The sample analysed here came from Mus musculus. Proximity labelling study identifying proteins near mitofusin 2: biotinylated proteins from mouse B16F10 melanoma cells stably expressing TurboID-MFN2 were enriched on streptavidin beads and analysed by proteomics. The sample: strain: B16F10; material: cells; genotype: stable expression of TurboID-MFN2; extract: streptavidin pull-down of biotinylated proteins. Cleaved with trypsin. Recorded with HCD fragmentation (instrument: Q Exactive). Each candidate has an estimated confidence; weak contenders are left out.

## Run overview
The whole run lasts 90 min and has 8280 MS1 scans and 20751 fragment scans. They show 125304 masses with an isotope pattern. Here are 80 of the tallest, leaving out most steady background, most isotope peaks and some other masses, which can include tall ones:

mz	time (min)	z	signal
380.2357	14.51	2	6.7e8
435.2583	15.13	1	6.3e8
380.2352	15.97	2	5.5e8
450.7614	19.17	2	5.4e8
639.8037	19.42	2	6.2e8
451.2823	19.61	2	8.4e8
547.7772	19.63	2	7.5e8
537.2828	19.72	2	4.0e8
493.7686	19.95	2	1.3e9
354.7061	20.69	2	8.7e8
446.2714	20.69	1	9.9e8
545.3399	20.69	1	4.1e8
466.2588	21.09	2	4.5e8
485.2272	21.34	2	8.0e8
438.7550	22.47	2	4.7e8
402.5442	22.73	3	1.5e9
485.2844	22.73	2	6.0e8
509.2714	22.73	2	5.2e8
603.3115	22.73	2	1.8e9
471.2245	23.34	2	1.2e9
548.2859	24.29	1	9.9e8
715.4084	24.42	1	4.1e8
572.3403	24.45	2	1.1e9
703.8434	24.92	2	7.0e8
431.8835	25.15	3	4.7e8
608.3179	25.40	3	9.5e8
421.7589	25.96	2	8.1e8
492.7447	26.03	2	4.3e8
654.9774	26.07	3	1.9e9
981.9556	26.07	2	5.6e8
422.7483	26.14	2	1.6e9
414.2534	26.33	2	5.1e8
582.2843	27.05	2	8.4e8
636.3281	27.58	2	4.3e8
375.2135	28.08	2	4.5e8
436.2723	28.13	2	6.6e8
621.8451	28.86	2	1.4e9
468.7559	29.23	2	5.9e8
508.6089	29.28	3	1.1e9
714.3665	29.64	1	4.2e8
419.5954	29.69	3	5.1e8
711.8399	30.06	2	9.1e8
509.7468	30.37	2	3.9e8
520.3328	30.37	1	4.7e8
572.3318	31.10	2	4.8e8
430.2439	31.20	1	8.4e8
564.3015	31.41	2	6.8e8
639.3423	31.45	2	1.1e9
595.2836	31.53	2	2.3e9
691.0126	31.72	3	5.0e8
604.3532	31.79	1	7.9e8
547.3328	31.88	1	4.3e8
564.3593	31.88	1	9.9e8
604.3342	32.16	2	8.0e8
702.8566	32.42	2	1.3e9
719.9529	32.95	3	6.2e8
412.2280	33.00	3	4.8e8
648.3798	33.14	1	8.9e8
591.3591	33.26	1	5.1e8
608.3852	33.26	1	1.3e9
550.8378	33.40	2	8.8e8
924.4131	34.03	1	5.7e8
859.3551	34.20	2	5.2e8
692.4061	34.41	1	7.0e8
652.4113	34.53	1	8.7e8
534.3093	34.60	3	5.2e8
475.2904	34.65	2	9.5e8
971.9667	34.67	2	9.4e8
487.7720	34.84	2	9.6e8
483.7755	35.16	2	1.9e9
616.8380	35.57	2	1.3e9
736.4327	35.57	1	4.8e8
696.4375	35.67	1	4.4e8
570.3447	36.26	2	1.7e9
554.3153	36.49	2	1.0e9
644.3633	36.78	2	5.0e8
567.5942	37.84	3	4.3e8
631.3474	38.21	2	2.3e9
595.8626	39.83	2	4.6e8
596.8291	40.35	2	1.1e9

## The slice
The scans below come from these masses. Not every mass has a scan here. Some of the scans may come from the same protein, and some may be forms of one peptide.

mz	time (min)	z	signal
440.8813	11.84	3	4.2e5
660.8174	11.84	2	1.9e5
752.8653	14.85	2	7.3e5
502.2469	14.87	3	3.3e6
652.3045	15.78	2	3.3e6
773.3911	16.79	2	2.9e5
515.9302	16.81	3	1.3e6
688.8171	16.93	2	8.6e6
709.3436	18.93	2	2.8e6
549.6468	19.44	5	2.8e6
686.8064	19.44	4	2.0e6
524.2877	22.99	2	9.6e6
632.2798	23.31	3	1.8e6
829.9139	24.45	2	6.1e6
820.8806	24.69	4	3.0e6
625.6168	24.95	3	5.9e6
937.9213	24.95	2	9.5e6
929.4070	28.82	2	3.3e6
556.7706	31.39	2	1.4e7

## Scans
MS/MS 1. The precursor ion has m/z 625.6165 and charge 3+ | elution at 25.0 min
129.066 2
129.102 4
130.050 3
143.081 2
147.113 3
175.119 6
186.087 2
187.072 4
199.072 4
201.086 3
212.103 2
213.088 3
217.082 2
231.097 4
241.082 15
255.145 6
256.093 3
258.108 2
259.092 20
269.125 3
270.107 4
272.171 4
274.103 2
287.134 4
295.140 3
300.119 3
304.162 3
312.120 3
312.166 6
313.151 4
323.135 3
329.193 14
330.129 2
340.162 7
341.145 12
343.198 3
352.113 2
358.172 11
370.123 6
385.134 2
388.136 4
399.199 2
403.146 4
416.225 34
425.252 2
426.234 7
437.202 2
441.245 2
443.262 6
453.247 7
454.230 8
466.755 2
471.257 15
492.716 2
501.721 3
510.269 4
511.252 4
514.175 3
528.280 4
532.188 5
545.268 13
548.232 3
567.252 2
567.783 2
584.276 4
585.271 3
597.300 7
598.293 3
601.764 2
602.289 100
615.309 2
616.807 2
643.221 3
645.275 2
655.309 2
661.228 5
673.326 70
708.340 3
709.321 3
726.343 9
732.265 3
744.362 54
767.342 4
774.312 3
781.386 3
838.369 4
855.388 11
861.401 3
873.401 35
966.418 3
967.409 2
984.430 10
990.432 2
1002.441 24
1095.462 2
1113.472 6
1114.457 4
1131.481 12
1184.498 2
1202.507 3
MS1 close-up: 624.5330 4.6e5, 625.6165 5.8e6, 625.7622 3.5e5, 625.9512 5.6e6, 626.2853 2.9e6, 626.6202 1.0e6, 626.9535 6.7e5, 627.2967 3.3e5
Fragment ions: y6 at 602.289 | y7 at 673.326 | b9 at 873.401 | y4 at 416.225 | b10 at 1002.441 | internal-EE at 259.092 | internal-EE-H2O at 241.082 | b5 at 471.257 | y3 at 329.193 | y5 at 545.268 | b11 at 1131.481 | b4-NH3 at 341.145 | b9-H2O at 855.388 | b4 at 358.172 | b10-H2O at 984.430 | b8-H2O at 726.343 | b5-NH3 at 454.230 | b5-H2O at 453.247 | b4-H2O at 340.162 | b7-H2O at 597.300 | y2-NH3 at 255.145 | b11-H2O at 1113.472 | internal-EEE-H2O at 370.123 | a5 at 443.262 | y1 at 175.119 | y3-NH3 at 312.166 | y2 at 272.171 | internal-GSEE at 403.146 | internal-GE at 187.072 | b3-NH3 at 270.107 | b3 at 287.134 | b6-NH3 at 511.252 | b6-H2O at 510.269 | internal-EE-CO at 231.097 | internal-EEE at 388.136 | b6 at 528.280 | b11-NH3 at 1114.457 | internal-SE-H2O at 199.072 | y6-H2O at 584.276 | internal-EA at 201.086 | internal-GSE-H2O at 256.093 | internal-EEA-H2O at 312.120 | internal-GTAI at 343.198 | b3-H2O at 269.125 | b12 at 1202.507 | internal-AGE at 258.108 | b7 at 615.309 | internal-GSE at 274.103 | internal-EEA at 330.129 | y4-NH3 at 399.199 | internal-AA at 143.081 | y9^2 at 437.202 | b12-H2O at 1184.498 | b2 at 186.087 | internal-SE at 217.082 | internal-AG at 129.066
Top candidate: QGTAIGSEEEEAAGESGPR
Confidence: secure

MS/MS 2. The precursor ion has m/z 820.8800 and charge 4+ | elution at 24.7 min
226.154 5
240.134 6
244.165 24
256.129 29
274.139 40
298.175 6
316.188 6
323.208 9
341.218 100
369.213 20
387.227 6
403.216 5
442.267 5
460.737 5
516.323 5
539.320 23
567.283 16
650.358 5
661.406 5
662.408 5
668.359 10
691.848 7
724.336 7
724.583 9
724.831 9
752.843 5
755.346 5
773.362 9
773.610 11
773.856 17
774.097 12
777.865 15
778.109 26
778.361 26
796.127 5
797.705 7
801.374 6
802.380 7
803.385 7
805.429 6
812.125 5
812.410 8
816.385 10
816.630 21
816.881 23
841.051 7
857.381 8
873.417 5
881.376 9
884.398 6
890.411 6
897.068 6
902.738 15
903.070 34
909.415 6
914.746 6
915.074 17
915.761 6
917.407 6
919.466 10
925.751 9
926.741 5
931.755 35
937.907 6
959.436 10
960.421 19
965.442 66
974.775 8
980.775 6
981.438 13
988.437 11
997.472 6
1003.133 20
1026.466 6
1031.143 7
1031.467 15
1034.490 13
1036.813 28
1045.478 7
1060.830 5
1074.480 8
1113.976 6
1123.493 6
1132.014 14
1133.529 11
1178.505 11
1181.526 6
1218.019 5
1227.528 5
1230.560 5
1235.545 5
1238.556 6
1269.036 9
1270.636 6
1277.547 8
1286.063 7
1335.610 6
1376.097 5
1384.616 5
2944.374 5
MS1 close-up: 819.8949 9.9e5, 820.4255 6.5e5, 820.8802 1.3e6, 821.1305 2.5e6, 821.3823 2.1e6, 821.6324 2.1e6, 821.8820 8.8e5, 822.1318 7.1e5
Fragment ions: y3 at 341.218 | y26^3 at 965.442 | b3 at 274.139 | y25^3 at 931.755 | y24^3 M+1 at 903.070 | b3-H2O at 256.129 | y28^3 at 1036.813 | y28^4 M+1 at 778.109 | y28^4 M+2 at 778.361 | y2 at 244.165 | prec-NH3^4 M+1 at 816.881 | y5 at 539.320 | prec-NH3^4 at 816.630 | y27^3 at 1003.133 | b4-H2O at 369.213 | b25^3 M+1 at 915.074 | y10^2 at 567.283 | y24^3 at 902.738 | y28^4 at 777.865 | y20^2 at 1132.014 | y9 at 1034.490 | y8 at 919.466 | prec-H2O^4 at 816.385 | y6 at 668.359 | y3-H2O at 323.208 | b20^2 at 1074.480 | y21^3 at 797.705 | b29^3 at 1045.478 | b9 at 890.411 | internal-TLT at 316.188 | b25^3 at 914.746 | y20-NH3^2 at 1123.493 | b27^3 at 980.775 | b4 at 387.227 | internal-TLT-H2O at 298.175 | b22^2 at 1181.526 | b23^2 at 1238.556 | y12 at 1335.610 | y7 at 805.429 | y2-H2O at 226.154 | y4 at 442.267 | y7^2 at 403.216 | y6-H2O at 650.358
Top candidate: TATLTSGEEKPDRDLGNC[Carbamidomethyl]SDVDNHEPTPPK
Confidence: secure

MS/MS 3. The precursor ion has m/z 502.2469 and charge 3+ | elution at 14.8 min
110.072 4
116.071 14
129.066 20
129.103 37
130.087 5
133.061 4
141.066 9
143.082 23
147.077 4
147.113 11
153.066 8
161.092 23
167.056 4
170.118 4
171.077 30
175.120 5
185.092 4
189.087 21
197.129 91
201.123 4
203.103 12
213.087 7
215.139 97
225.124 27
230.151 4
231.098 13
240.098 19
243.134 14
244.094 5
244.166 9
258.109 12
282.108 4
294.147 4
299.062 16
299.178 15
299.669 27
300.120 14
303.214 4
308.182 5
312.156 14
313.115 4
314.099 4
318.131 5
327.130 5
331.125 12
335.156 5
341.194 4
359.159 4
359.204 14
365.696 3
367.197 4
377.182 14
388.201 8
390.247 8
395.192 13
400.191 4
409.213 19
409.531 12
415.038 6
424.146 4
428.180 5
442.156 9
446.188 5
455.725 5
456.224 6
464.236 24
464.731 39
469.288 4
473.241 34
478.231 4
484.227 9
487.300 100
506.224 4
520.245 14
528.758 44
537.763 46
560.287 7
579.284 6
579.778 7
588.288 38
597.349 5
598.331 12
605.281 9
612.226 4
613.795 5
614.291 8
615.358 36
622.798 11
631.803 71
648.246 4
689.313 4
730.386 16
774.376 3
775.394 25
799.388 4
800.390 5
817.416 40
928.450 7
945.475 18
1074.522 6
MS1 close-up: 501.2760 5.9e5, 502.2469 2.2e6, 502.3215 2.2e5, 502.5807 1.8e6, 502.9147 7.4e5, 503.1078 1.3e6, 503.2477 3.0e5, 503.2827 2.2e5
Fragment ions: y4 at 487.300 | a2 at 215.139 | y11^2 at 631.803 | y9^2 at 537.763 | y9-H2O^2 at 528.758 | y7 at 817.416 | y8-NH3^2 at 464.731 | y10^2 at 588.288 | y1-H2O at 129.103 | y5 at 615.358 | y8^2 at 473.241 | internal-ST-H2O at 171.077 | b2-H2O at 225.124 | y5-NH3^2 at 299.669 | y8-H2O^2 at 464.236 | internal-ST-CO at 161.092 | internal-ST at 189.087 | internal-EQ-H2O at 240.098 | y7^2 at 409.213 | y8 at 945.475 | y6 at 730.386 | y5-H2O^2 at 299.178 | b2 at 243.134 | b3-H2O at 312.156 | internal-STE-H2O at 300.120 | internal-TE at 231.098 | internal-TE-CO at 203.103 | y5-NH3 at 598.331 | internal-QSD at 331.125 | internal-EQ at 258.109 | y1 at 147.113 | y11-H2O^2 at 622.798 | y3 at 390.247 | internal-TE-H2O at 213.087 | y8-NH3 at 928.450 | y10-NH3^2 at 579.778 | y9 at 1074.522 | y10-H2O^2 at 579.284 | y5^2 at 308.182 | y1-NH3 at 130.087 | internal-STEQ at 446.188 | y5-H2O at 597.349 | internal-SDQP at 428.180 | y7-NH3 at 800.390 | internal-DQ at 244.094 | internal-STE at 318.131 | internal-LS at 201.123 | internal-PS at 185.092 | internal-QSD-H2O at 313.115 | internal-TEQ at 359.159 | y4-H2O at 469.288 | internal-PSR at 341.194 | y2 at 303.214 | y6^2 at 365.696
Top candidate: ELSTEQSDQPSRK
Confidence: secure

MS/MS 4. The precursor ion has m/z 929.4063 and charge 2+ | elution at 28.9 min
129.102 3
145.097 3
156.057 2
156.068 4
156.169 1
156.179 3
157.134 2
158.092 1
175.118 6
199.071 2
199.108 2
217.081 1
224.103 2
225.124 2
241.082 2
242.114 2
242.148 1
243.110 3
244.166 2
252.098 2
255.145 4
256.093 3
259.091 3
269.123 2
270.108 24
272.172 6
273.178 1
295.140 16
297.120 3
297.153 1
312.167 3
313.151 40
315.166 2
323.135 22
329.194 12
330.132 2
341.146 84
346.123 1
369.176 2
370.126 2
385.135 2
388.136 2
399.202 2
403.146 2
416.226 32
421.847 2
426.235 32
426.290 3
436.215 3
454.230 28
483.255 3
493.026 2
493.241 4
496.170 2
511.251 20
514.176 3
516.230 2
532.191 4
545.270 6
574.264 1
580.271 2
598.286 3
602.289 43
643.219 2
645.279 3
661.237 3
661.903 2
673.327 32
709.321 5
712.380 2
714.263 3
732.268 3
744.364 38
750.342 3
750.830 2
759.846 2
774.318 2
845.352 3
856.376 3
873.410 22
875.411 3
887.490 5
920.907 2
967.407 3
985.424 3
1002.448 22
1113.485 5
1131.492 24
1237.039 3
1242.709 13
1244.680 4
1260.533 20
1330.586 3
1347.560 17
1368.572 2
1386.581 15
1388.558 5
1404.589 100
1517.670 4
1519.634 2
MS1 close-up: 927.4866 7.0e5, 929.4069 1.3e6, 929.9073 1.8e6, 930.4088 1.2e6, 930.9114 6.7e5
Against scan 1, the neutral mass is about 17.03 Da lighter. The peaks in common include that scan's y1, y2, y3, y4, y5, y6 and y7. Shifted by that mass: that scan's b3 to 270.108, b4 to 341.146, b5 to 454.230, b6 to 511.251, b7 to 598.286.
Fragment ions: y14 at 1404.589 | b4 at 341.146 | y6 at 602.289 | a4 at 313.151 | y8 at 744.364 | a5 at 426.235 | y4 at 416.226 | y7 at 673.327 | b5 at 454.230 | b3 at 270.108 | y11 at 1131.492 | y9 at 873.410 | y10 at 1002.448 | b4-H2O at 323.135 | b6 at 511.251 | y12 at 1260.533 | y13 at 1347.560 | y14-H2O at 1386.581 | y3 at 329.194 | y1 at 175.118 | y5 at 545.270 | y2 at 272.172 | b8-H2O at 709.321 | y11-H2O at 1113.485 | b6-H2O at 493.241 | y15 at 1517.670 | y2-NH3 at 255.145 | b7 at 598.286 | a6 at 483.255 | internal-EE at 259.091 | y15-H2O^2 at 750.342 | b5-H2O at 436.215 | b10-H2O at 967.407 | b9 at 856.376 | y3-NH3 at 312.167 | a3 at 242.114 | b7-H2O at 580.271 | b3-H2O at 252.098 | y4-NH3 at 399.202 | y15-NH3^2 at 750.830 | internal-EEE-H2O at 370.126 | internal-GSEE at 403.146 | internal-EE-H2O at 241.082 | internal-EEE at 388.136 | internal-SE-H2O at 199.071 | internal-EEA at 330.132 | internal-SEE at 346.123 | internal-AIG at 242.148 | internal-SE at 217.081 | y1-NH3 at 158.092
Top candidate: [Gln->pyro-Glu]-QGTAIGSEEEEAAGESGPR
Confidence: secure

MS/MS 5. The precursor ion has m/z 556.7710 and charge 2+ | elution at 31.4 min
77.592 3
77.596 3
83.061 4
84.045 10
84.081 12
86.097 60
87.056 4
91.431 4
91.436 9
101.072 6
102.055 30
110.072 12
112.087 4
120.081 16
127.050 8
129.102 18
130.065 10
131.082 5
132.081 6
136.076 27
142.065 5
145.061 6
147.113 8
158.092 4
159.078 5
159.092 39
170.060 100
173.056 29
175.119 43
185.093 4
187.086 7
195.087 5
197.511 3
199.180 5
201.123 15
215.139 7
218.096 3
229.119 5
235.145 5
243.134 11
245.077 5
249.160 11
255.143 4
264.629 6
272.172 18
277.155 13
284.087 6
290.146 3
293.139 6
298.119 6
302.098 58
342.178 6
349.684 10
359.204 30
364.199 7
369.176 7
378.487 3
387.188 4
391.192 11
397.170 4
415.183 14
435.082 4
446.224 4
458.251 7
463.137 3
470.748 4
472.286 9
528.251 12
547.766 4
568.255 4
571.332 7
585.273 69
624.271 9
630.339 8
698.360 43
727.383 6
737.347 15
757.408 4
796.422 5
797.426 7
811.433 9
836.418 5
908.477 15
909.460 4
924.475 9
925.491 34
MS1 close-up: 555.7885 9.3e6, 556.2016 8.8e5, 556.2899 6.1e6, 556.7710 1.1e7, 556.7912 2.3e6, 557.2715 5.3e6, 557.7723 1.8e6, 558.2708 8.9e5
Fragment ions: y5 at 585.273 | imm(L/I) at 86.097 | b3 at 302.098 | y6 at 698.360 | y1 at 175.119 | imm(E) at 102.055 | b2 at 173.056 | b4 at 415.183 | y4 at 528.251 | imm(H) at 110.072 | y3 at 391.192 | imm(E-H2O) at 84.045 | y6^2 at 349.684 | y7 at 811.433 | a2 at 145.061 | y5^2 at 293.139 | b3-H2O at 284.087 | imm(R-NH3) at 112.087 | y5-NH3 at 568.255 | y8^2 at 470.748 | b4-H2O at 397.170 | y1-NH3 at 158.092 | prec-H2O^2 at 547.766 | a4 at 387.188 | y2 at 290.146
Top candidate: GDELLGHTDR
Confidence: secure

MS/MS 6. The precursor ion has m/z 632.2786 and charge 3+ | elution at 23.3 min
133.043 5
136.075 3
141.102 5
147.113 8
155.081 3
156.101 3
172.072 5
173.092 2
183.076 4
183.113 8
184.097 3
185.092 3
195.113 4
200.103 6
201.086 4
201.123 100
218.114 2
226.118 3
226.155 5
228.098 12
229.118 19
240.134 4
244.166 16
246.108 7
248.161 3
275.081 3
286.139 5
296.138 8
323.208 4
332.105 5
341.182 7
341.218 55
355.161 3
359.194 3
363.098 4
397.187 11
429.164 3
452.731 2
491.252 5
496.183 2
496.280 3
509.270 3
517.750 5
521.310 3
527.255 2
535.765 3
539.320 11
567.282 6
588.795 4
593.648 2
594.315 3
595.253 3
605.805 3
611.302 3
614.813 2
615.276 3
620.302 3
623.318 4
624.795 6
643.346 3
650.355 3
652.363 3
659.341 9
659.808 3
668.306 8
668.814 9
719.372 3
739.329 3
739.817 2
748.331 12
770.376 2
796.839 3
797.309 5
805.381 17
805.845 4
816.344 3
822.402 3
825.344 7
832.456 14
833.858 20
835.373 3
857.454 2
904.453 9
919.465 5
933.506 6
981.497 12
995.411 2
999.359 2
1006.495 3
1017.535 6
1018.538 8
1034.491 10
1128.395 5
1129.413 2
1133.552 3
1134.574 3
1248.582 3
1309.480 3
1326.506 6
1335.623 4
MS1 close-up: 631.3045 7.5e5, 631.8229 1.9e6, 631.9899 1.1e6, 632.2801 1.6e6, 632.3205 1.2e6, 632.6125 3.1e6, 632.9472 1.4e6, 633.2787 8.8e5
Compared with scan 2, this peptide measures about 1385.68 Da lighter. Recurring here: scan 2's y2, y3, y5, y8, y9, y10^2 and y12.
Fragment ions: a2 at 201.123 | y3 at 341.218 | y15^2 at 833.858 | b2 at 229.118 | y2 at 244.166 | y13^2 at 748.331 | y5 at 539.320 | y9 at 1034.491 | y1 at 147.113 | y12^2 at 668.306 | y15-NH3^2 at 825.344 | y10^2 at 567.282 | y11^2 at 624.795 | y8 at 919.465 | internal-GNC[Carbamidomethyl] at 332.105 | imm(C(cam)) at 133.043 | internal-GN at 172.072 | b3 at 286.139 | y9^2 at 517.750 | y2-H2O at 226.155 | internal-C[Carbamidomethyl]SD at 363.098 | internal-PP at 195.113 | y3-H2O at 323.208 | y12 at 1335.623 | y10 at 1133.552 | y11 at 1248.582 | y14-NH3^2 at 796.839 | y5-H2O at 521.310 | y13-H2O^2 at 739.329 | y12-NH3^2 at 659.808 | internal-NC[Carbamidomethyl] at 275.081 | y6-H2O at 650.355 | y13-NH3^2 at 739.817
Top candidate: DLGNC[Carbamidomethyl]SDVDNHEPTPPK
Confidence: secure

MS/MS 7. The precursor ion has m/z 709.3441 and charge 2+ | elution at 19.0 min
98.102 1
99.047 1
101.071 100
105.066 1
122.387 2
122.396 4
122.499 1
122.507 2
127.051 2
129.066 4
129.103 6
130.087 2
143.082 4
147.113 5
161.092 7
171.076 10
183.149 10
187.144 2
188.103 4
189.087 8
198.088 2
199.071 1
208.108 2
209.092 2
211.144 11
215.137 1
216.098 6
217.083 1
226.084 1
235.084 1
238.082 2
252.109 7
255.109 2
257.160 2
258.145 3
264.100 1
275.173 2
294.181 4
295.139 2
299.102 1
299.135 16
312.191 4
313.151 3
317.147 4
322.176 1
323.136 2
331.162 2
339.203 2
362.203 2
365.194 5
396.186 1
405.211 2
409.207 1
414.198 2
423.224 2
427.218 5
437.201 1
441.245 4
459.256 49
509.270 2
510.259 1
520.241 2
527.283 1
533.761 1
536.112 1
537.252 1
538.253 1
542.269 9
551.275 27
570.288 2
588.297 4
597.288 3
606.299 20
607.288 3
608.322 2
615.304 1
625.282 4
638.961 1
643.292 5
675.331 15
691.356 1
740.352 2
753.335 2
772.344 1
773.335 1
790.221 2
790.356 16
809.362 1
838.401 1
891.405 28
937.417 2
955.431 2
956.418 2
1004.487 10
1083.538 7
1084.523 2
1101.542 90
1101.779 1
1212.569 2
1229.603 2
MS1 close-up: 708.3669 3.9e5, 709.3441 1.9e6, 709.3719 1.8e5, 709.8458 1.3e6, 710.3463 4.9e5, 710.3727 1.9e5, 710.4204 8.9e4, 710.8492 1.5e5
Fragment ions: imm(Q) at 101.071 | y10 at 1101.542 | y4 at 459.256 | y8 at 891.405 | y10^2 at 551.275 | y11-H2O^2 at 606.299 | y7 at 790.356 | b3-H2O at 299.135 | y6 at 675.331 | internal-PL at 211.144 | internal-PL-CO at 183.149 | b2-H2O at 171.076 | y9 at 1004.487 | y10-H2O^2 at 542.269 | b2 at 189.087 | a2 at 161.092 | y10-H2O at 1083.538 | internal-SQ at 216.098 | y1-H2O at 129.103 | internal-PLTD at 427.218 | internal-PLTDSE at 643.292 | y1 at 147.113 | b3 at 317.147 | internal-PLT-H2O at 294.181 | internal-SQ-CO at 188.103 | y5 at 588.297 | y4-H2O at 441.245 | internal-PLT at 312.191 | y2-NH3 at 258.145 | internal-SQP at 313.151 | y1-NH3 at 130.087 | y3 at 362.203 | internal-SQP-H2O at 295.139 | b4 at 414.198 | y10-NH3 at 1084.523 | y5-H2O at 570.288 | internal-SQ-H2O at 198.088 | internal-QPL at 339.203 | y11-NH3 at 1212.569 | y2 at 275.173 | b5-H2O at 509.270 | y2-H2O at 257.160 | y11 at 1229.603 | internal-TD at 217.083 | y7-H2O at 772.344 | b5 at 527.283 | internal-TD-H2O at 199.071 | y11^2 at 615.304 | b4-H2O at 396.186 | y7-NH3 at 773.335 | b5-NH3 at 510.259 | y8-H2O^2 at 437.201
Top candidate: TSQPLTDSEPSQK
Confidence: secure

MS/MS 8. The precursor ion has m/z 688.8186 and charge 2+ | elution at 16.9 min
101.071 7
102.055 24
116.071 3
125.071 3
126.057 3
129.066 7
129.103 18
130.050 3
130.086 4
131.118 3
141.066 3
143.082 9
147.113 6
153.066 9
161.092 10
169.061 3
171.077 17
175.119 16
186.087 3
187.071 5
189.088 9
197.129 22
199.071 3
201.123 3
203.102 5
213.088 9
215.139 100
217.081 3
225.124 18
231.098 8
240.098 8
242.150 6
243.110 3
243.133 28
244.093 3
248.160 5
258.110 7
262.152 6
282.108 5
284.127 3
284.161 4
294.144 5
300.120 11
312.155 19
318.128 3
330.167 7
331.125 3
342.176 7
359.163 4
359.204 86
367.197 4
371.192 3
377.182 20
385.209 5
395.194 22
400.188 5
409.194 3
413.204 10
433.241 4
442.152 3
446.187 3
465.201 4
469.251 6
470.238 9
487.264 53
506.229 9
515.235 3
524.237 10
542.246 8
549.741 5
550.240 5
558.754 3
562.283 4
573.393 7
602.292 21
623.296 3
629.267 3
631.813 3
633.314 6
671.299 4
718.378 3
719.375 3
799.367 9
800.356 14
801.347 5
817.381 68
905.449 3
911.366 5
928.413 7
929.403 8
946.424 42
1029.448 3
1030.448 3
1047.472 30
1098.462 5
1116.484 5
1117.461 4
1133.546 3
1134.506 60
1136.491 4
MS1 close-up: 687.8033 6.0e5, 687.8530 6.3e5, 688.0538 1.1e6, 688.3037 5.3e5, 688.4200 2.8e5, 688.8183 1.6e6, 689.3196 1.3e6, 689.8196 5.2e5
Against scan 3, the neutral mass is about 128.10 Da lighter. The peaks in common include that scan's b2. Moved by the same mass: scan 3's y2 to 175.119 (y1 here), y3 to 262.152 (y2 here), y4 to 359.204 (y3 here), y5 to 487.264 (y4 here), y6 to 602.292 (y5 here).
Fragment ions: a2 at 215.139 | y3 at 359.204 | y7 at 817.381 | y10 at 1134.506 | y4 at 487.264 | y8 at 946.424 | y9 at 1047.472 | b2 at 243.133 | a1 at 102.055 | y5 at 602.292 | b3-H2O at 312.155 | b2-H2O at 225.124 | internal-ST-H2O at 171.077 | y1 at 175.119 | y7-NH3 at 800.356 | internal-STE-H2O at 300.120 | internal-ST-CO at 161.092 | y9^2 at 524.237 | b4-H2O at 413.204 | internal-ST at 189.088 | internal-TE-H2O at 213.088 | y4-NH3 at 470.238 | y7-H2O at 799.367 | internal-EQ-H2O at 240.098 | b5-H2O at 542.246 | internal-TE at 231.098 | y8-NH3 at 929.403 | y3-NH3 at 342.176 | internal-EQ at 258.110 | b3 at 330.167 | imm(Q) at 101.071 | y8-H2O at 928.413 | y2 at 262.152 | y4-H2O at 469.251 | b10-NH3 at 1098.462 | y10-H2O at 1116.484 | internal-TE-CO at 203.102 | y7-H2O^2 at 400.188 | y8-NH3^2 at 465.201 | y10-H2O^2 at 558.754 | internal-STEQ at 446.187 | internal-LS at 201.123 | internal-DQ at 244.093 | internal-QSD at 331.125 | internal-STE at 318.128 | y9-NH3 at 1030.448 | y9-H2O^2 at 515.235 | y7^2 at 409.194
Top candidate: ELSTEQSDQPSR
Confidence: secure

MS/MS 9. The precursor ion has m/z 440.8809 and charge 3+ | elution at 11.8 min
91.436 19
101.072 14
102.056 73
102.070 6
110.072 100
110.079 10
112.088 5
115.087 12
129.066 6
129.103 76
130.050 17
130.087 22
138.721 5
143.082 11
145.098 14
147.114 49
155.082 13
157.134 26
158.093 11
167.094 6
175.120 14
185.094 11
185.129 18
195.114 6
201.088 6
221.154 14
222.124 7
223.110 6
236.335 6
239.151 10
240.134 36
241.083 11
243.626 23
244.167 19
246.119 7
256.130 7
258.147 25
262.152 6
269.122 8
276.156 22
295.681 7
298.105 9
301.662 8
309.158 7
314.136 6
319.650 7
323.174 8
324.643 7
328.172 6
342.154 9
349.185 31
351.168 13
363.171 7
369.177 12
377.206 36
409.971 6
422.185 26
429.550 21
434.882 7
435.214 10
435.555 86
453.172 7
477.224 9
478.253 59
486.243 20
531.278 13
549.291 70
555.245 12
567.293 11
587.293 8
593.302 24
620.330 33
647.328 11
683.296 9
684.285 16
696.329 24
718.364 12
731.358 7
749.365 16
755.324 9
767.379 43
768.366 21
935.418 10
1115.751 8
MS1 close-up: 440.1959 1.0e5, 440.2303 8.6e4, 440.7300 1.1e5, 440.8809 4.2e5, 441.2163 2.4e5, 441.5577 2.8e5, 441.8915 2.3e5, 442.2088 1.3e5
Fragment ions: y1-H2O at 129.103 | imm(E) at 102.056 | y5 at 549.291 | y4 at 478.253 | y1 at 147.114 | y3 at 377.206 | b2-NH3 at 240.134 | y6 at 620.330 | y2-H2O at 258.147 | y2 at 276.156 | y1-NH3 at 130.087 | y7 at 749.365 | b6-NH3 at 684.285 | a1 at 101.072 | y5-H2O at 531.278 | b3-NH3 at 369.177 | b5-NH3 at 555.245 | b3-NH3^2 at 185.094 | prec-H2O^3 M+1 at 435.214 | b2-H2O at 239.151 | b6-H2O^2 at 342.154 | b6-H2O at 683.296 | b7-NH3 at 755.324 | y6-H2O^2 at 301.662 | y7-H2O at 731.358 | prec-H2O^3 at 434.882
Top candidate: QKEGEEAATTEK
Confidence: secure

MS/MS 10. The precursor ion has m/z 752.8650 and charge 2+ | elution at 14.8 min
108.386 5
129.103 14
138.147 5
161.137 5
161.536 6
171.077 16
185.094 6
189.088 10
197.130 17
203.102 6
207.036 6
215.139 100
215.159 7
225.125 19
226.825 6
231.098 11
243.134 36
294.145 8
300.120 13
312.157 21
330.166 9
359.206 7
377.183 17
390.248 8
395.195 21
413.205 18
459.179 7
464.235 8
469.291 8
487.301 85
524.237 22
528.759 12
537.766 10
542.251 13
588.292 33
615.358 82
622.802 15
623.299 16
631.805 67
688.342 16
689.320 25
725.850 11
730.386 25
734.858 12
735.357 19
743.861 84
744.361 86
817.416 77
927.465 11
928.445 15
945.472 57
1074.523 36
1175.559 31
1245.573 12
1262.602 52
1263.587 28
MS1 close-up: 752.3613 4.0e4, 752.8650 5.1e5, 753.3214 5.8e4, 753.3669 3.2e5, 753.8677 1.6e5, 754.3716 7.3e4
The same neutral mass as scan 3, at another charge and at about the same time. Shared peaks include that scan's y5, y6, y7, y8, y9, y9^2, y10^2 and y11^2.
Fragment ions: a2 at 215.139 | prec-NH3^2 at 744.361 | y4 at 487.301 | prec-H2O^2 at 743.861 | y5 at 615.358 | y7 at 817.416 | y11^2 at 631.805 | y8 at 945.472 | y11 at 1262.602 | y9 at 1074.523 | b2 at 243.134 | y10^2 at 588.292 | y10 at 1175.559 | y6 at 730.386 | b3-H2O at 312.157 | b2-H2O at 225.125 | b4-H2O at 413.205 | internal-ST-H2O at 171.077 | y11-NH3^2 at 623.299 | y12^2 at 688.342 | y8-NH3 at 928.445 | y11-H2O^2 at 622.802 | y1-H2O at 129.103 | b5-H2O at 542.251 | y9-H2O^2 at 528.759 | y11-NH3 at 1245.573 | y8-H2O at 927.465 | internal-TE at 231.098 | internal-ST at 189.088 | y9^2 at 537.766 | b3 at 330.166 | y3 at 390.248 | y4-H2O at 469.291 | y8-H2O^2 at 464.235 | internal-PS at 185.094 | internal-TE-CO at 203.102
Top candidate: ELSTEQSDQPSRK
Confidence: secure

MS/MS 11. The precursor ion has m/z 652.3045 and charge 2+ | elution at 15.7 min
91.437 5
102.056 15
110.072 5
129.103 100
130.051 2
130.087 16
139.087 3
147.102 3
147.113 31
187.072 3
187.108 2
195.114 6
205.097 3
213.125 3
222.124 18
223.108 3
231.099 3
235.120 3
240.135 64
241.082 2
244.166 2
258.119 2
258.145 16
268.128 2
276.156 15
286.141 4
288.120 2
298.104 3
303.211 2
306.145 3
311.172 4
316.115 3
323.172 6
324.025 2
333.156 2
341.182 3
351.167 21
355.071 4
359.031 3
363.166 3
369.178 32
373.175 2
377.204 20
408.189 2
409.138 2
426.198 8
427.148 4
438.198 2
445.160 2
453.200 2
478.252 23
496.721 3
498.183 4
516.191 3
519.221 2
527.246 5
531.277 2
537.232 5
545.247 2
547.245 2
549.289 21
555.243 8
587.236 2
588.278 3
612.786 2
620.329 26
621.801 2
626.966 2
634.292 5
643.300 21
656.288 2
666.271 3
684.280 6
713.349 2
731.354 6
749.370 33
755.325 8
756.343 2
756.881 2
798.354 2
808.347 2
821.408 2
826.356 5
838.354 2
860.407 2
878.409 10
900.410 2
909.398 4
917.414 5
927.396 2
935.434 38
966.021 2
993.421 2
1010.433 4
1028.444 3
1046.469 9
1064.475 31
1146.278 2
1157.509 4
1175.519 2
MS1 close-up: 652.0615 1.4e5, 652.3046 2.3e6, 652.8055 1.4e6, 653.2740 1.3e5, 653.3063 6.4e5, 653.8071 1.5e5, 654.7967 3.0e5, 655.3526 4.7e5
Against scan 9, the neutral mass is about 17.03 Da lighter. Recurring here: that scan's y1, y2, y3, y4, y5, y6 and y7.
Fragment ions: y1-H2O at 129.103 | b2 at 240.135 | y9 at 935.434 | y7 at 749.370 | b3 at 369.178 | y1 at 147.113 | y10 at 1064.475 | y6 at 620.329 | y4 at 478.252 | b3-H2O at 351.167 | prec-H2O^2 at 643.300 | y5 at 549.289 | y3 at 377.204 | b2-H2O at 222.124 | y1-NH3 at 130.087 | y2-H2O at 258.145 | y2 at 276.156 | imm(E) at 102.056 | y8 at 878.409 | y10-H2O at 1046.469 | b5 at 555.243 | b4 at 426.198 | b7 at 755.325 | y7-H2O at 731.354 | b6 at 684.280 | y9-H2O at 917.414 | a5 at 527.246 | b5-H2O at 537.232 | b8 at 826.356 | b10-H2O at 1010.433 | b11 at 1157.509 | b9-H2O at 909.398 | b6-H2O at 666.271 | a3 at 341.182 | internal-EGE at 316.115 | internal-EGE-H2O at 298.104 | internal-TE at 231.099 | b2-NH3 at 223.108 | b10 at 1028.444 | y11-NH3^2 at 588.278 | internal-EG at 187.072 | y5-H2O at 531.277 | b4-H2O at 408.189 | b9 at 927.396 | a6 at 656.288 | y8-H2O at 860.407 | internal-EGEE at 445.160 | b8-H2O at 808.347 | internal-EAAT at 373.175
Top candidate: [Gln->pyro-Glu]-QKEGEEAATTEK
Confidence: secure

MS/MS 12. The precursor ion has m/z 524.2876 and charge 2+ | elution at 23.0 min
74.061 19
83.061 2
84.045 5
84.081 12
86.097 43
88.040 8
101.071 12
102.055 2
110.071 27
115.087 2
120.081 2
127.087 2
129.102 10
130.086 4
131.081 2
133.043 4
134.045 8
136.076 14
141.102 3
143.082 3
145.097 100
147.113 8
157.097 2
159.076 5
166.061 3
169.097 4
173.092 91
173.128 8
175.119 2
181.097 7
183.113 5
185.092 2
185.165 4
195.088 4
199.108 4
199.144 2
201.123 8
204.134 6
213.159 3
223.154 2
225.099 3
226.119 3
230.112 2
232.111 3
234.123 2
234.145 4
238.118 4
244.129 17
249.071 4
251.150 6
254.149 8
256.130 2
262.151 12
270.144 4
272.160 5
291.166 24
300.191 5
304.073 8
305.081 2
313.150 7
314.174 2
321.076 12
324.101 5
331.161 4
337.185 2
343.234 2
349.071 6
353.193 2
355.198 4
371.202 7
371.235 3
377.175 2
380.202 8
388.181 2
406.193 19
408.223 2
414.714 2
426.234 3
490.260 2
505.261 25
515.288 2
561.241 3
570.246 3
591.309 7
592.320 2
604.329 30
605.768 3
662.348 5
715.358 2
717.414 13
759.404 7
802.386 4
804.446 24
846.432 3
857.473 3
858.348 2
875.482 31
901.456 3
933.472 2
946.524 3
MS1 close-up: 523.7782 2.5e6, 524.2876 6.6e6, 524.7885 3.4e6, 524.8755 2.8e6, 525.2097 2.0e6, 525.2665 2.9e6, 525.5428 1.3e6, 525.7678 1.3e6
Fragment ions: a2 at 145.097 | b2 at 173.092 | imm(L/I) at 86.097 | y9 at 875.482 | y6 at 604.329 | y5 at 505.261 | y3 at 291.166 | y8 at 804.446 | y4 at 406.193 | a1 at 74.061 | b3 at 244.129 | y7 at 717.414 | imm(K-NH3) at 84.081 | y1-H2O at 129.102 | internal-SL at 201.123 | internal-ASL-H2O at 254.149 | internal-SL-CO at 173.128 | y1 at 147.113 | imm(D) at 88.040 | b4-H2O at 313.150 | y2 at 204.134 | internal-SL-H2O at 183.113 | internal-ASL at 272.160 | internal-AS at 159.076 | internal-SLV at 300.191 | internal-LV-CO at 185.165 | y1-NH3 at 130.086 | b4 at 331.161 | internal-AA at 143.082 | b3-H2O at 226.119 | internal-LV at 213.159 | b5-H2O at 426.234 | y9-H2O at 857.473 | b10 at 901.456 | y10 at 946.524 | internal-AA-CO at 115.087 | internal-AS-CO at 131.081 | internal-AAS at 230.112 | y4-H2O at 388.181 | internal-VV at 199.144
Top candidate: TAASLVVDSGK
Confidence: secure

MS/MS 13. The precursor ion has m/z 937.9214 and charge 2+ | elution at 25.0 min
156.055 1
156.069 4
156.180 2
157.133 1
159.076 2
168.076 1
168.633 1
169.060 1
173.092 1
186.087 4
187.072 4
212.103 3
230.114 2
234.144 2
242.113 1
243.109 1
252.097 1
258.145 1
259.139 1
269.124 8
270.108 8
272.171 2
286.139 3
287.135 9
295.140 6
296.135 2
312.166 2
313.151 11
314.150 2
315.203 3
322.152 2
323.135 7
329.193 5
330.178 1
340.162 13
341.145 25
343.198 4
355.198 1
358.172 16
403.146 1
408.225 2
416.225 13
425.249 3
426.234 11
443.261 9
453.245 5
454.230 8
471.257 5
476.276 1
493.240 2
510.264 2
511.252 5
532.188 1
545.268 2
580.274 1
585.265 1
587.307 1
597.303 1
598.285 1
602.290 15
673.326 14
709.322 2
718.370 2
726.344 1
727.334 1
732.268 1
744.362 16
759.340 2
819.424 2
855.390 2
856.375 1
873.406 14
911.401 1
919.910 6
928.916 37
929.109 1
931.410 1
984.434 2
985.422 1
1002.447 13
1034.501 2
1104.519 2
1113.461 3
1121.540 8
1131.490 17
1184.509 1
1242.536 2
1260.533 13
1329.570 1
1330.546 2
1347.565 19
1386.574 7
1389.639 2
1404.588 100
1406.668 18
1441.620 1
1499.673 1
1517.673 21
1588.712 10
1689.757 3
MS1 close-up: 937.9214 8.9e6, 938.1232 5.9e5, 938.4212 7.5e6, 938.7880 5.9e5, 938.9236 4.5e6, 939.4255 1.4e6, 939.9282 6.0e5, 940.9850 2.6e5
Same neutral mass as scan 1, at another charge and at about the same time. Recurring here: scan 1's b10, b11, y2, y3, y4, y5, y6 and y7.
Fragment ions: y14 at 1404.588 | prec-H2O^2 at 928.916 | b4-NH3 at 341.145 | y15 at 1517.673 | y13 at 1347.565 | b11 at 1131.490 | b4 at 358.172 | y6 at 602.290 | y7 at 673.326 | y12 at 1260.533 | b10 at 1002.447 | y4 at 416.225 | b4-H2O at 340.162 | y16 at 1588.712 | b3 at 287.135 | a5 at 443.261 | b5-NH3 at 454.230 | b3-H2O at 269.124 | b3-NH3 at 270.108 | y14-H2O at 1386.574 | b5-H2O at 453.245 | b5 at 471.257 | b6-NH3 at 511.252 | y3 at 329.193 | b2 at 186.087 | internal-GTAI at 343.198 | internal-GE at 187.072 | b11-H2O at 1113.461 | internal-GTA-H2O at 212.103 | y17 at 1689.757 | y3-NH3 at 312.166 | b10-H2O at 984.434 | b6-H2O at 510.264 | y5 at 545.268 | internal-GT at 159.076 | y15^2 at 759.340 | b9-H2O at 855.390 | y2 at 272.171 | internal-GTA at 230.114 | y13-NH3 at 1330.546 | internal-IGS at 258.145 | b9-NH3 at 856.375 | b7-H2O at 597.303 | y15-H2O at 1499.673 | a4 at 330.178 | b2-H2O at 168.076 | b2-NH3 at 169.060 | internal-TA at 173.092 | internal-SGP at 242.113 | a3 at 259.139 | internal-GSEE at 403.146 | b7-NH3 at 598.285 | b15-H2O at 1441.620 | b12-H2O at 1184.509 | b8-H2O at 726.344 | y6-NH3 at 585.265
Top candidate: QGTAIGSEEEEAAGESGPR
Confidence: secure

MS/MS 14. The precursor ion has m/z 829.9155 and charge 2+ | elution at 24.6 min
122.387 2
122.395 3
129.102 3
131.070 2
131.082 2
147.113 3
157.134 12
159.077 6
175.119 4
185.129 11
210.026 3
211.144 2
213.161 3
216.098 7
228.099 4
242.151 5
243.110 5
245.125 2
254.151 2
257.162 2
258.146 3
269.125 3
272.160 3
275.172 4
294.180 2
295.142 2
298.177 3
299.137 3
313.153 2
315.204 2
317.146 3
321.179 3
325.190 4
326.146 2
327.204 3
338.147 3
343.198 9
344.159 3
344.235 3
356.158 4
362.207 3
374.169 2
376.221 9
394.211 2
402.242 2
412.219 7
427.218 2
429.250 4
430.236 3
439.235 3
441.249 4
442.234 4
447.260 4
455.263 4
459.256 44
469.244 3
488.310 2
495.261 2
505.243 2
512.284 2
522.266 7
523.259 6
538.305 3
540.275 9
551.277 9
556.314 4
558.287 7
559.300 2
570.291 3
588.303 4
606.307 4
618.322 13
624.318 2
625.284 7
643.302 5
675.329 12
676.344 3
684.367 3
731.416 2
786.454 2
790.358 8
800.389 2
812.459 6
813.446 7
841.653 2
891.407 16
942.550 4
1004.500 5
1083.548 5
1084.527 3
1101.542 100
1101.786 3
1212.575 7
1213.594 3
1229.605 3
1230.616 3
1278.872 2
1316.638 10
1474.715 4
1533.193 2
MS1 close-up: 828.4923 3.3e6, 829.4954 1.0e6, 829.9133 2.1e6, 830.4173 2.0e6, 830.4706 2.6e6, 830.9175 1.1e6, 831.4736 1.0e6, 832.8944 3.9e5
Relative to scan 7, this peptide measures about 241.14 Da heavier. The peaks in common include that scan's y5, y6, y7, y8, y9, y10, y10^2 and y11. Moved by the same mass: that scan's b2 to 430.236 (b5 here), b3 to 558.287 (b6 here).
Fragment ions: y10 at 1101.542 | y4 at 459.256 | y8 at 891.407 | y6 at 675.329 | a2 at 157.134 | b2 at 185.129 | y12 at 1316.638 | y10^2 at 551.277 | b6-H2O at 540.275 | b4 at 343.198 | y7 at 790.358 | y11-NH3 at 1212.575 | b6 at 558.287 | internal-SQ at 216.098 | b5-H2O at 412.219 | internal-GT at 159.077 | y10-H2O at 1083.548 | y9 at 1004.500 | b3 at 242.151 | b4-H2O at 325.190 | y11-H2O^2 at 606.307 | y2 at 275.172 | y14 at 1474.715 | y4-NH3 at 442.234 | y4-H2O at 441.249 | y5 at 588.303 | y3 at 362.207 | y1-H2O at 129.102 | y5-H2O at 570.291 | y2-NH3 at 258.146 | internal-TSQ at 317.146 | y11 M+1 at 1230.616 | y1 at 147.113 | internal-TSQ-H2O at 299.137 | y11 at 1229.605 | y10-NH3 at 1084.527 | b5 at 430.236 | internal-LGT at 272.160 | internal-GT-CO at 131.082 | internal-SQP at 313.153 | internal-PL at 211.144 | y2-H2O at 257.162 | internal-PLTD at 427.218 | internal-GTSQ at 374.169 | internal-LGT-H2O at 254.151 | internal-SQP-H2O at 295.142 | a4 at 315.204
Top candidate: ALGTSQPLTDSEPSQK
Confidence: secure

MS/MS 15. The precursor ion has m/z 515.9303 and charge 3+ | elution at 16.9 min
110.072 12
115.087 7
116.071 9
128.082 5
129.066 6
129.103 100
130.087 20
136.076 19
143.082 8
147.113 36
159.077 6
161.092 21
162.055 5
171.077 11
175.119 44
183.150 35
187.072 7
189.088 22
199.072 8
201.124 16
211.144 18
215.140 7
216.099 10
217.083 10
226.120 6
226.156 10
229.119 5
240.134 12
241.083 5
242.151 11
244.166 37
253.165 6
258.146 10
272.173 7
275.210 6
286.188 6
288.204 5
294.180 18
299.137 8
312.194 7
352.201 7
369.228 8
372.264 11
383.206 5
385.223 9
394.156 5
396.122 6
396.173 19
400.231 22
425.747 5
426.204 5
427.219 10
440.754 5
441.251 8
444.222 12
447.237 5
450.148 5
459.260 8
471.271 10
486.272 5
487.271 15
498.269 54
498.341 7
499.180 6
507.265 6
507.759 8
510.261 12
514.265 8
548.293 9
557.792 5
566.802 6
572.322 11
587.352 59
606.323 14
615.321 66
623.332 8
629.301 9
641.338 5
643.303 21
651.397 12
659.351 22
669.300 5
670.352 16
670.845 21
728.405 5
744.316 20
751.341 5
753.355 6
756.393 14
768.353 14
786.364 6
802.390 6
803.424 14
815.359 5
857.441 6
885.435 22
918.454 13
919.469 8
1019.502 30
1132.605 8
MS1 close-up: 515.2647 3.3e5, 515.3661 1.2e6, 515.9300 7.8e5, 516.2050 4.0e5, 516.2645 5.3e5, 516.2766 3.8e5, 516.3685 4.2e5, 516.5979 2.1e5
Against scan 7, this peptide measures about 128.10 Da heavier. Shared peaks include scan 7's b2 and y1. Shifted by that mass: that scan's y4 to 587.352 (y5 here), y6 to 803.424 (y7 here), y7 to 918.454 (y8 here), y8 to 1019.502 (y9 here), y9 to 1132.605 (y10 here).
Fragment ions: y1-H2O at 129.103 | y11^2 at 615.321 | y5 at 587.352 | y1 at 147.113 | y9 at 1019.502 | b2 at 189.088 | y12-NH3^2 at 670.845 | a2 at 161.092 | y1-NH3 at 130.087 | y5^2 at 294.180 | y12-H2O^2 at 670.352 | y7 at 803.424 | y11-H2O^2 at 606.323 | y8 at 918.454 | y9^2 at 510.261 | b2-H2O at 171.077 | internal-PLTD at 427.219 | y10 at 1132.605 | b3-H2O at 299.137 | internal-PLT at 312.194 | y10^2 at 566.802 | y2 at 275.210 | y10-H2O^2 at 557.792
Top candidate: TSQPLTDSEPSQKK
Confidence: secure

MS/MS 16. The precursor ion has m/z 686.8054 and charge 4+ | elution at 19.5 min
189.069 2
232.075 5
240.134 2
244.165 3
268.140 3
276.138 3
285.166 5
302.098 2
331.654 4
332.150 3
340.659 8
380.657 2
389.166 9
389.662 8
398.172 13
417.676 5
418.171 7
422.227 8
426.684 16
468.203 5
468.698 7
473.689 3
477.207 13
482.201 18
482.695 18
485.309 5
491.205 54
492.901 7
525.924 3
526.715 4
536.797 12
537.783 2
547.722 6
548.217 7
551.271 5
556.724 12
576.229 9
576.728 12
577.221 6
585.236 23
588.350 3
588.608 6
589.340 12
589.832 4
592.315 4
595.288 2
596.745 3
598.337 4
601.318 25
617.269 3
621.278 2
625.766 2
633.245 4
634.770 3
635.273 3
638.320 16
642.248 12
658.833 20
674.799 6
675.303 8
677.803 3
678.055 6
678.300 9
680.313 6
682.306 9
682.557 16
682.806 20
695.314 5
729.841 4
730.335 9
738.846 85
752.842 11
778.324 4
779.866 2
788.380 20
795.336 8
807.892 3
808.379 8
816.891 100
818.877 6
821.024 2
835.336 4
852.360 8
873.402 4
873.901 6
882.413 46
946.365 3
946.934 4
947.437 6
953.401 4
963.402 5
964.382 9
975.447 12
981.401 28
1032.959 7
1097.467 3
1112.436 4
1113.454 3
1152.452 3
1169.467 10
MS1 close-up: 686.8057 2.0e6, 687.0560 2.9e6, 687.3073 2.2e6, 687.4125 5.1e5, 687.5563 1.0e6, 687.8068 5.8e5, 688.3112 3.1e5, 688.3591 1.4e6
Fragment ions: y15^2 at 816.891 | y13^2 at 738.846 | b8^2 at 491.205 | y16^2 at 882.413 | b8 at 981.401 | y11^2 at 601.318 | b10^2 at 585.236 | prec-NH3^4 M+1 at 682.806 | y14^2 at 788.380 | y12^2 at 658.833 | b8-H2O^2 at 482.201 | b8-NH3^2 at 482.695 | prec-NH3^4 at 682.557 | b7^2 at 426.684 | b6^2 at 398.172 | y10^2 at 536.797 | y18^2 at 975.447 | b10-NH3^2 at 576.728 | b9^2 at 556.724 | b10 at 1169.467 | b8-NH3 at 964.382 | y13-NH3^2 at 730.335 | b6-H2O^2 at 389.166 | b10-H2O^2 at 576.229 | prec-H2O^4 at 682.306 | b6 at 795.336 | y15-NH3^2 at 808.379 | b7 at 852.360 | b6-NH3^2 at 389.662 | b5^2 at 340.659 | b3 at 422.227 | y13^3 at 492.901 | b9-NH3^2 at 548.217 | b7-NH3^2 at 418.171 | y19^2 at 1032.959 | y16^3 at 588.608 | b15^3 at 577.221 | b9-H2O^2 at 547.722 | y16-NH3^2 at 873.901 | y17^2 M+1 at 947.437 | b5 at 680.313 | b7-H2O^2 at 417.676 | b2 at 285.166 | b4 at 551.271 | b9 at 1112.436 | y17^2 at 946.934 | b5-H2O^2 at 331.654 | y16-H2O^2 at 873.402 | y11-H2O^2 at 592.315 | a8 at 953.401 | b7-NH3 at 835.336 | y13-H2O^2 at 729.841 | b11^2 M+1 at 635.273 | b2-NH3 at 268.140 | b11^2 at 634.770 | y5 at 588.350 | y15-H2O^2 at 807.892 | b5-NH3^2 at 332.150 | b4^2 at 276.138 | y2 at 244.165 | y14^3 at 525.924 | internal-EDG at 302.098 | b11-H2O^2 at 625.766 | internal-MG at 189.069 | y14-NH3^2 at 779.866
Top candidate: QRHEEDGEMGVC[Carbamidomethyl]DEGGRDVTSRPK
Confidence: secure

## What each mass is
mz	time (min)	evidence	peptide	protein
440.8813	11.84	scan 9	QKEGEEAATTEK	Gpatch4
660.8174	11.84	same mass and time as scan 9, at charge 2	QKEGEEAATTEK	Gpatch4
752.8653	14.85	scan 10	ELSTEQSDQPSRK	Gpatch4
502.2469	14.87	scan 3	ELSTEQSDQPSRK	Gpatch4
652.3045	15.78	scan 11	[Gln->pyro-Glu]-QKEGEEAATTEK	Gpatch4
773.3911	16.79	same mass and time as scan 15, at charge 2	TSQPLTDSEPSQKK	Gpatch4
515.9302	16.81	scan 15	TSQPLTDSEPSQKK	Gpatch4
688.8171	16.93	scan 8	ELSTEQSDQPSR	Gpatch4
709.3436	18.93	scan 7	TSQPLTDSEPSQK	Gpatch4
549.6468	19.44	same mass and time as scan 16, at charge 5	QRHEEDGEMGVC[Carbamidomethyl]DEGGRDVTSRPK	Gpatch4
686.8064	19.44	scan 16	QRHEEDGEMGVC[Carbamidomethyl]DEGGRDVTSRPK	Gpatch4
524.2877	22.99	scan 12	TAASLVVDSGK	Gpatch4
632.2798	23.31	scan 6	DLGNC[Carbamidomethyl]SDVDNHEPTPPK	Gpatch4
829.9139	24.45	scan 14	ALGTSQPLTDSEPSQK	Gpatch4
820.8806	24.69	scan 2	TATLTSGEEKPDRDLGNC[Carbamidomethyl]SDVDNHEPTPPK	Gpatch4
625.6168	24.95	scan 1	QGTAIGSEEEEAAGESGPR	Gpatch4
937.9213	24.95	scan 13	QGTAIGSEEEEAAGESGPR	Gpatch4
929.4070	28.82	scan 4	[Gln->pyro-Glu]-QGTAIGSEEEEAAGESGPR	Gpatch4
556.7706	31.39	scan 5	GDELLGHTDR	Gpatch4

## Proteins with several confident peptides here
- Scans 1, 2, 3, 4, 5, 6, 7, 8, 9, 10, 11, 12, 13, 14, 15 and 16: 12 peptides of G patch domain-containing protein 4 (Gpatch4, Q3TFK5). These scans cover residues 72-82, 112-141, 190-206, 212-223, 226-235, 252-283 and 290-313 of its 415 residues.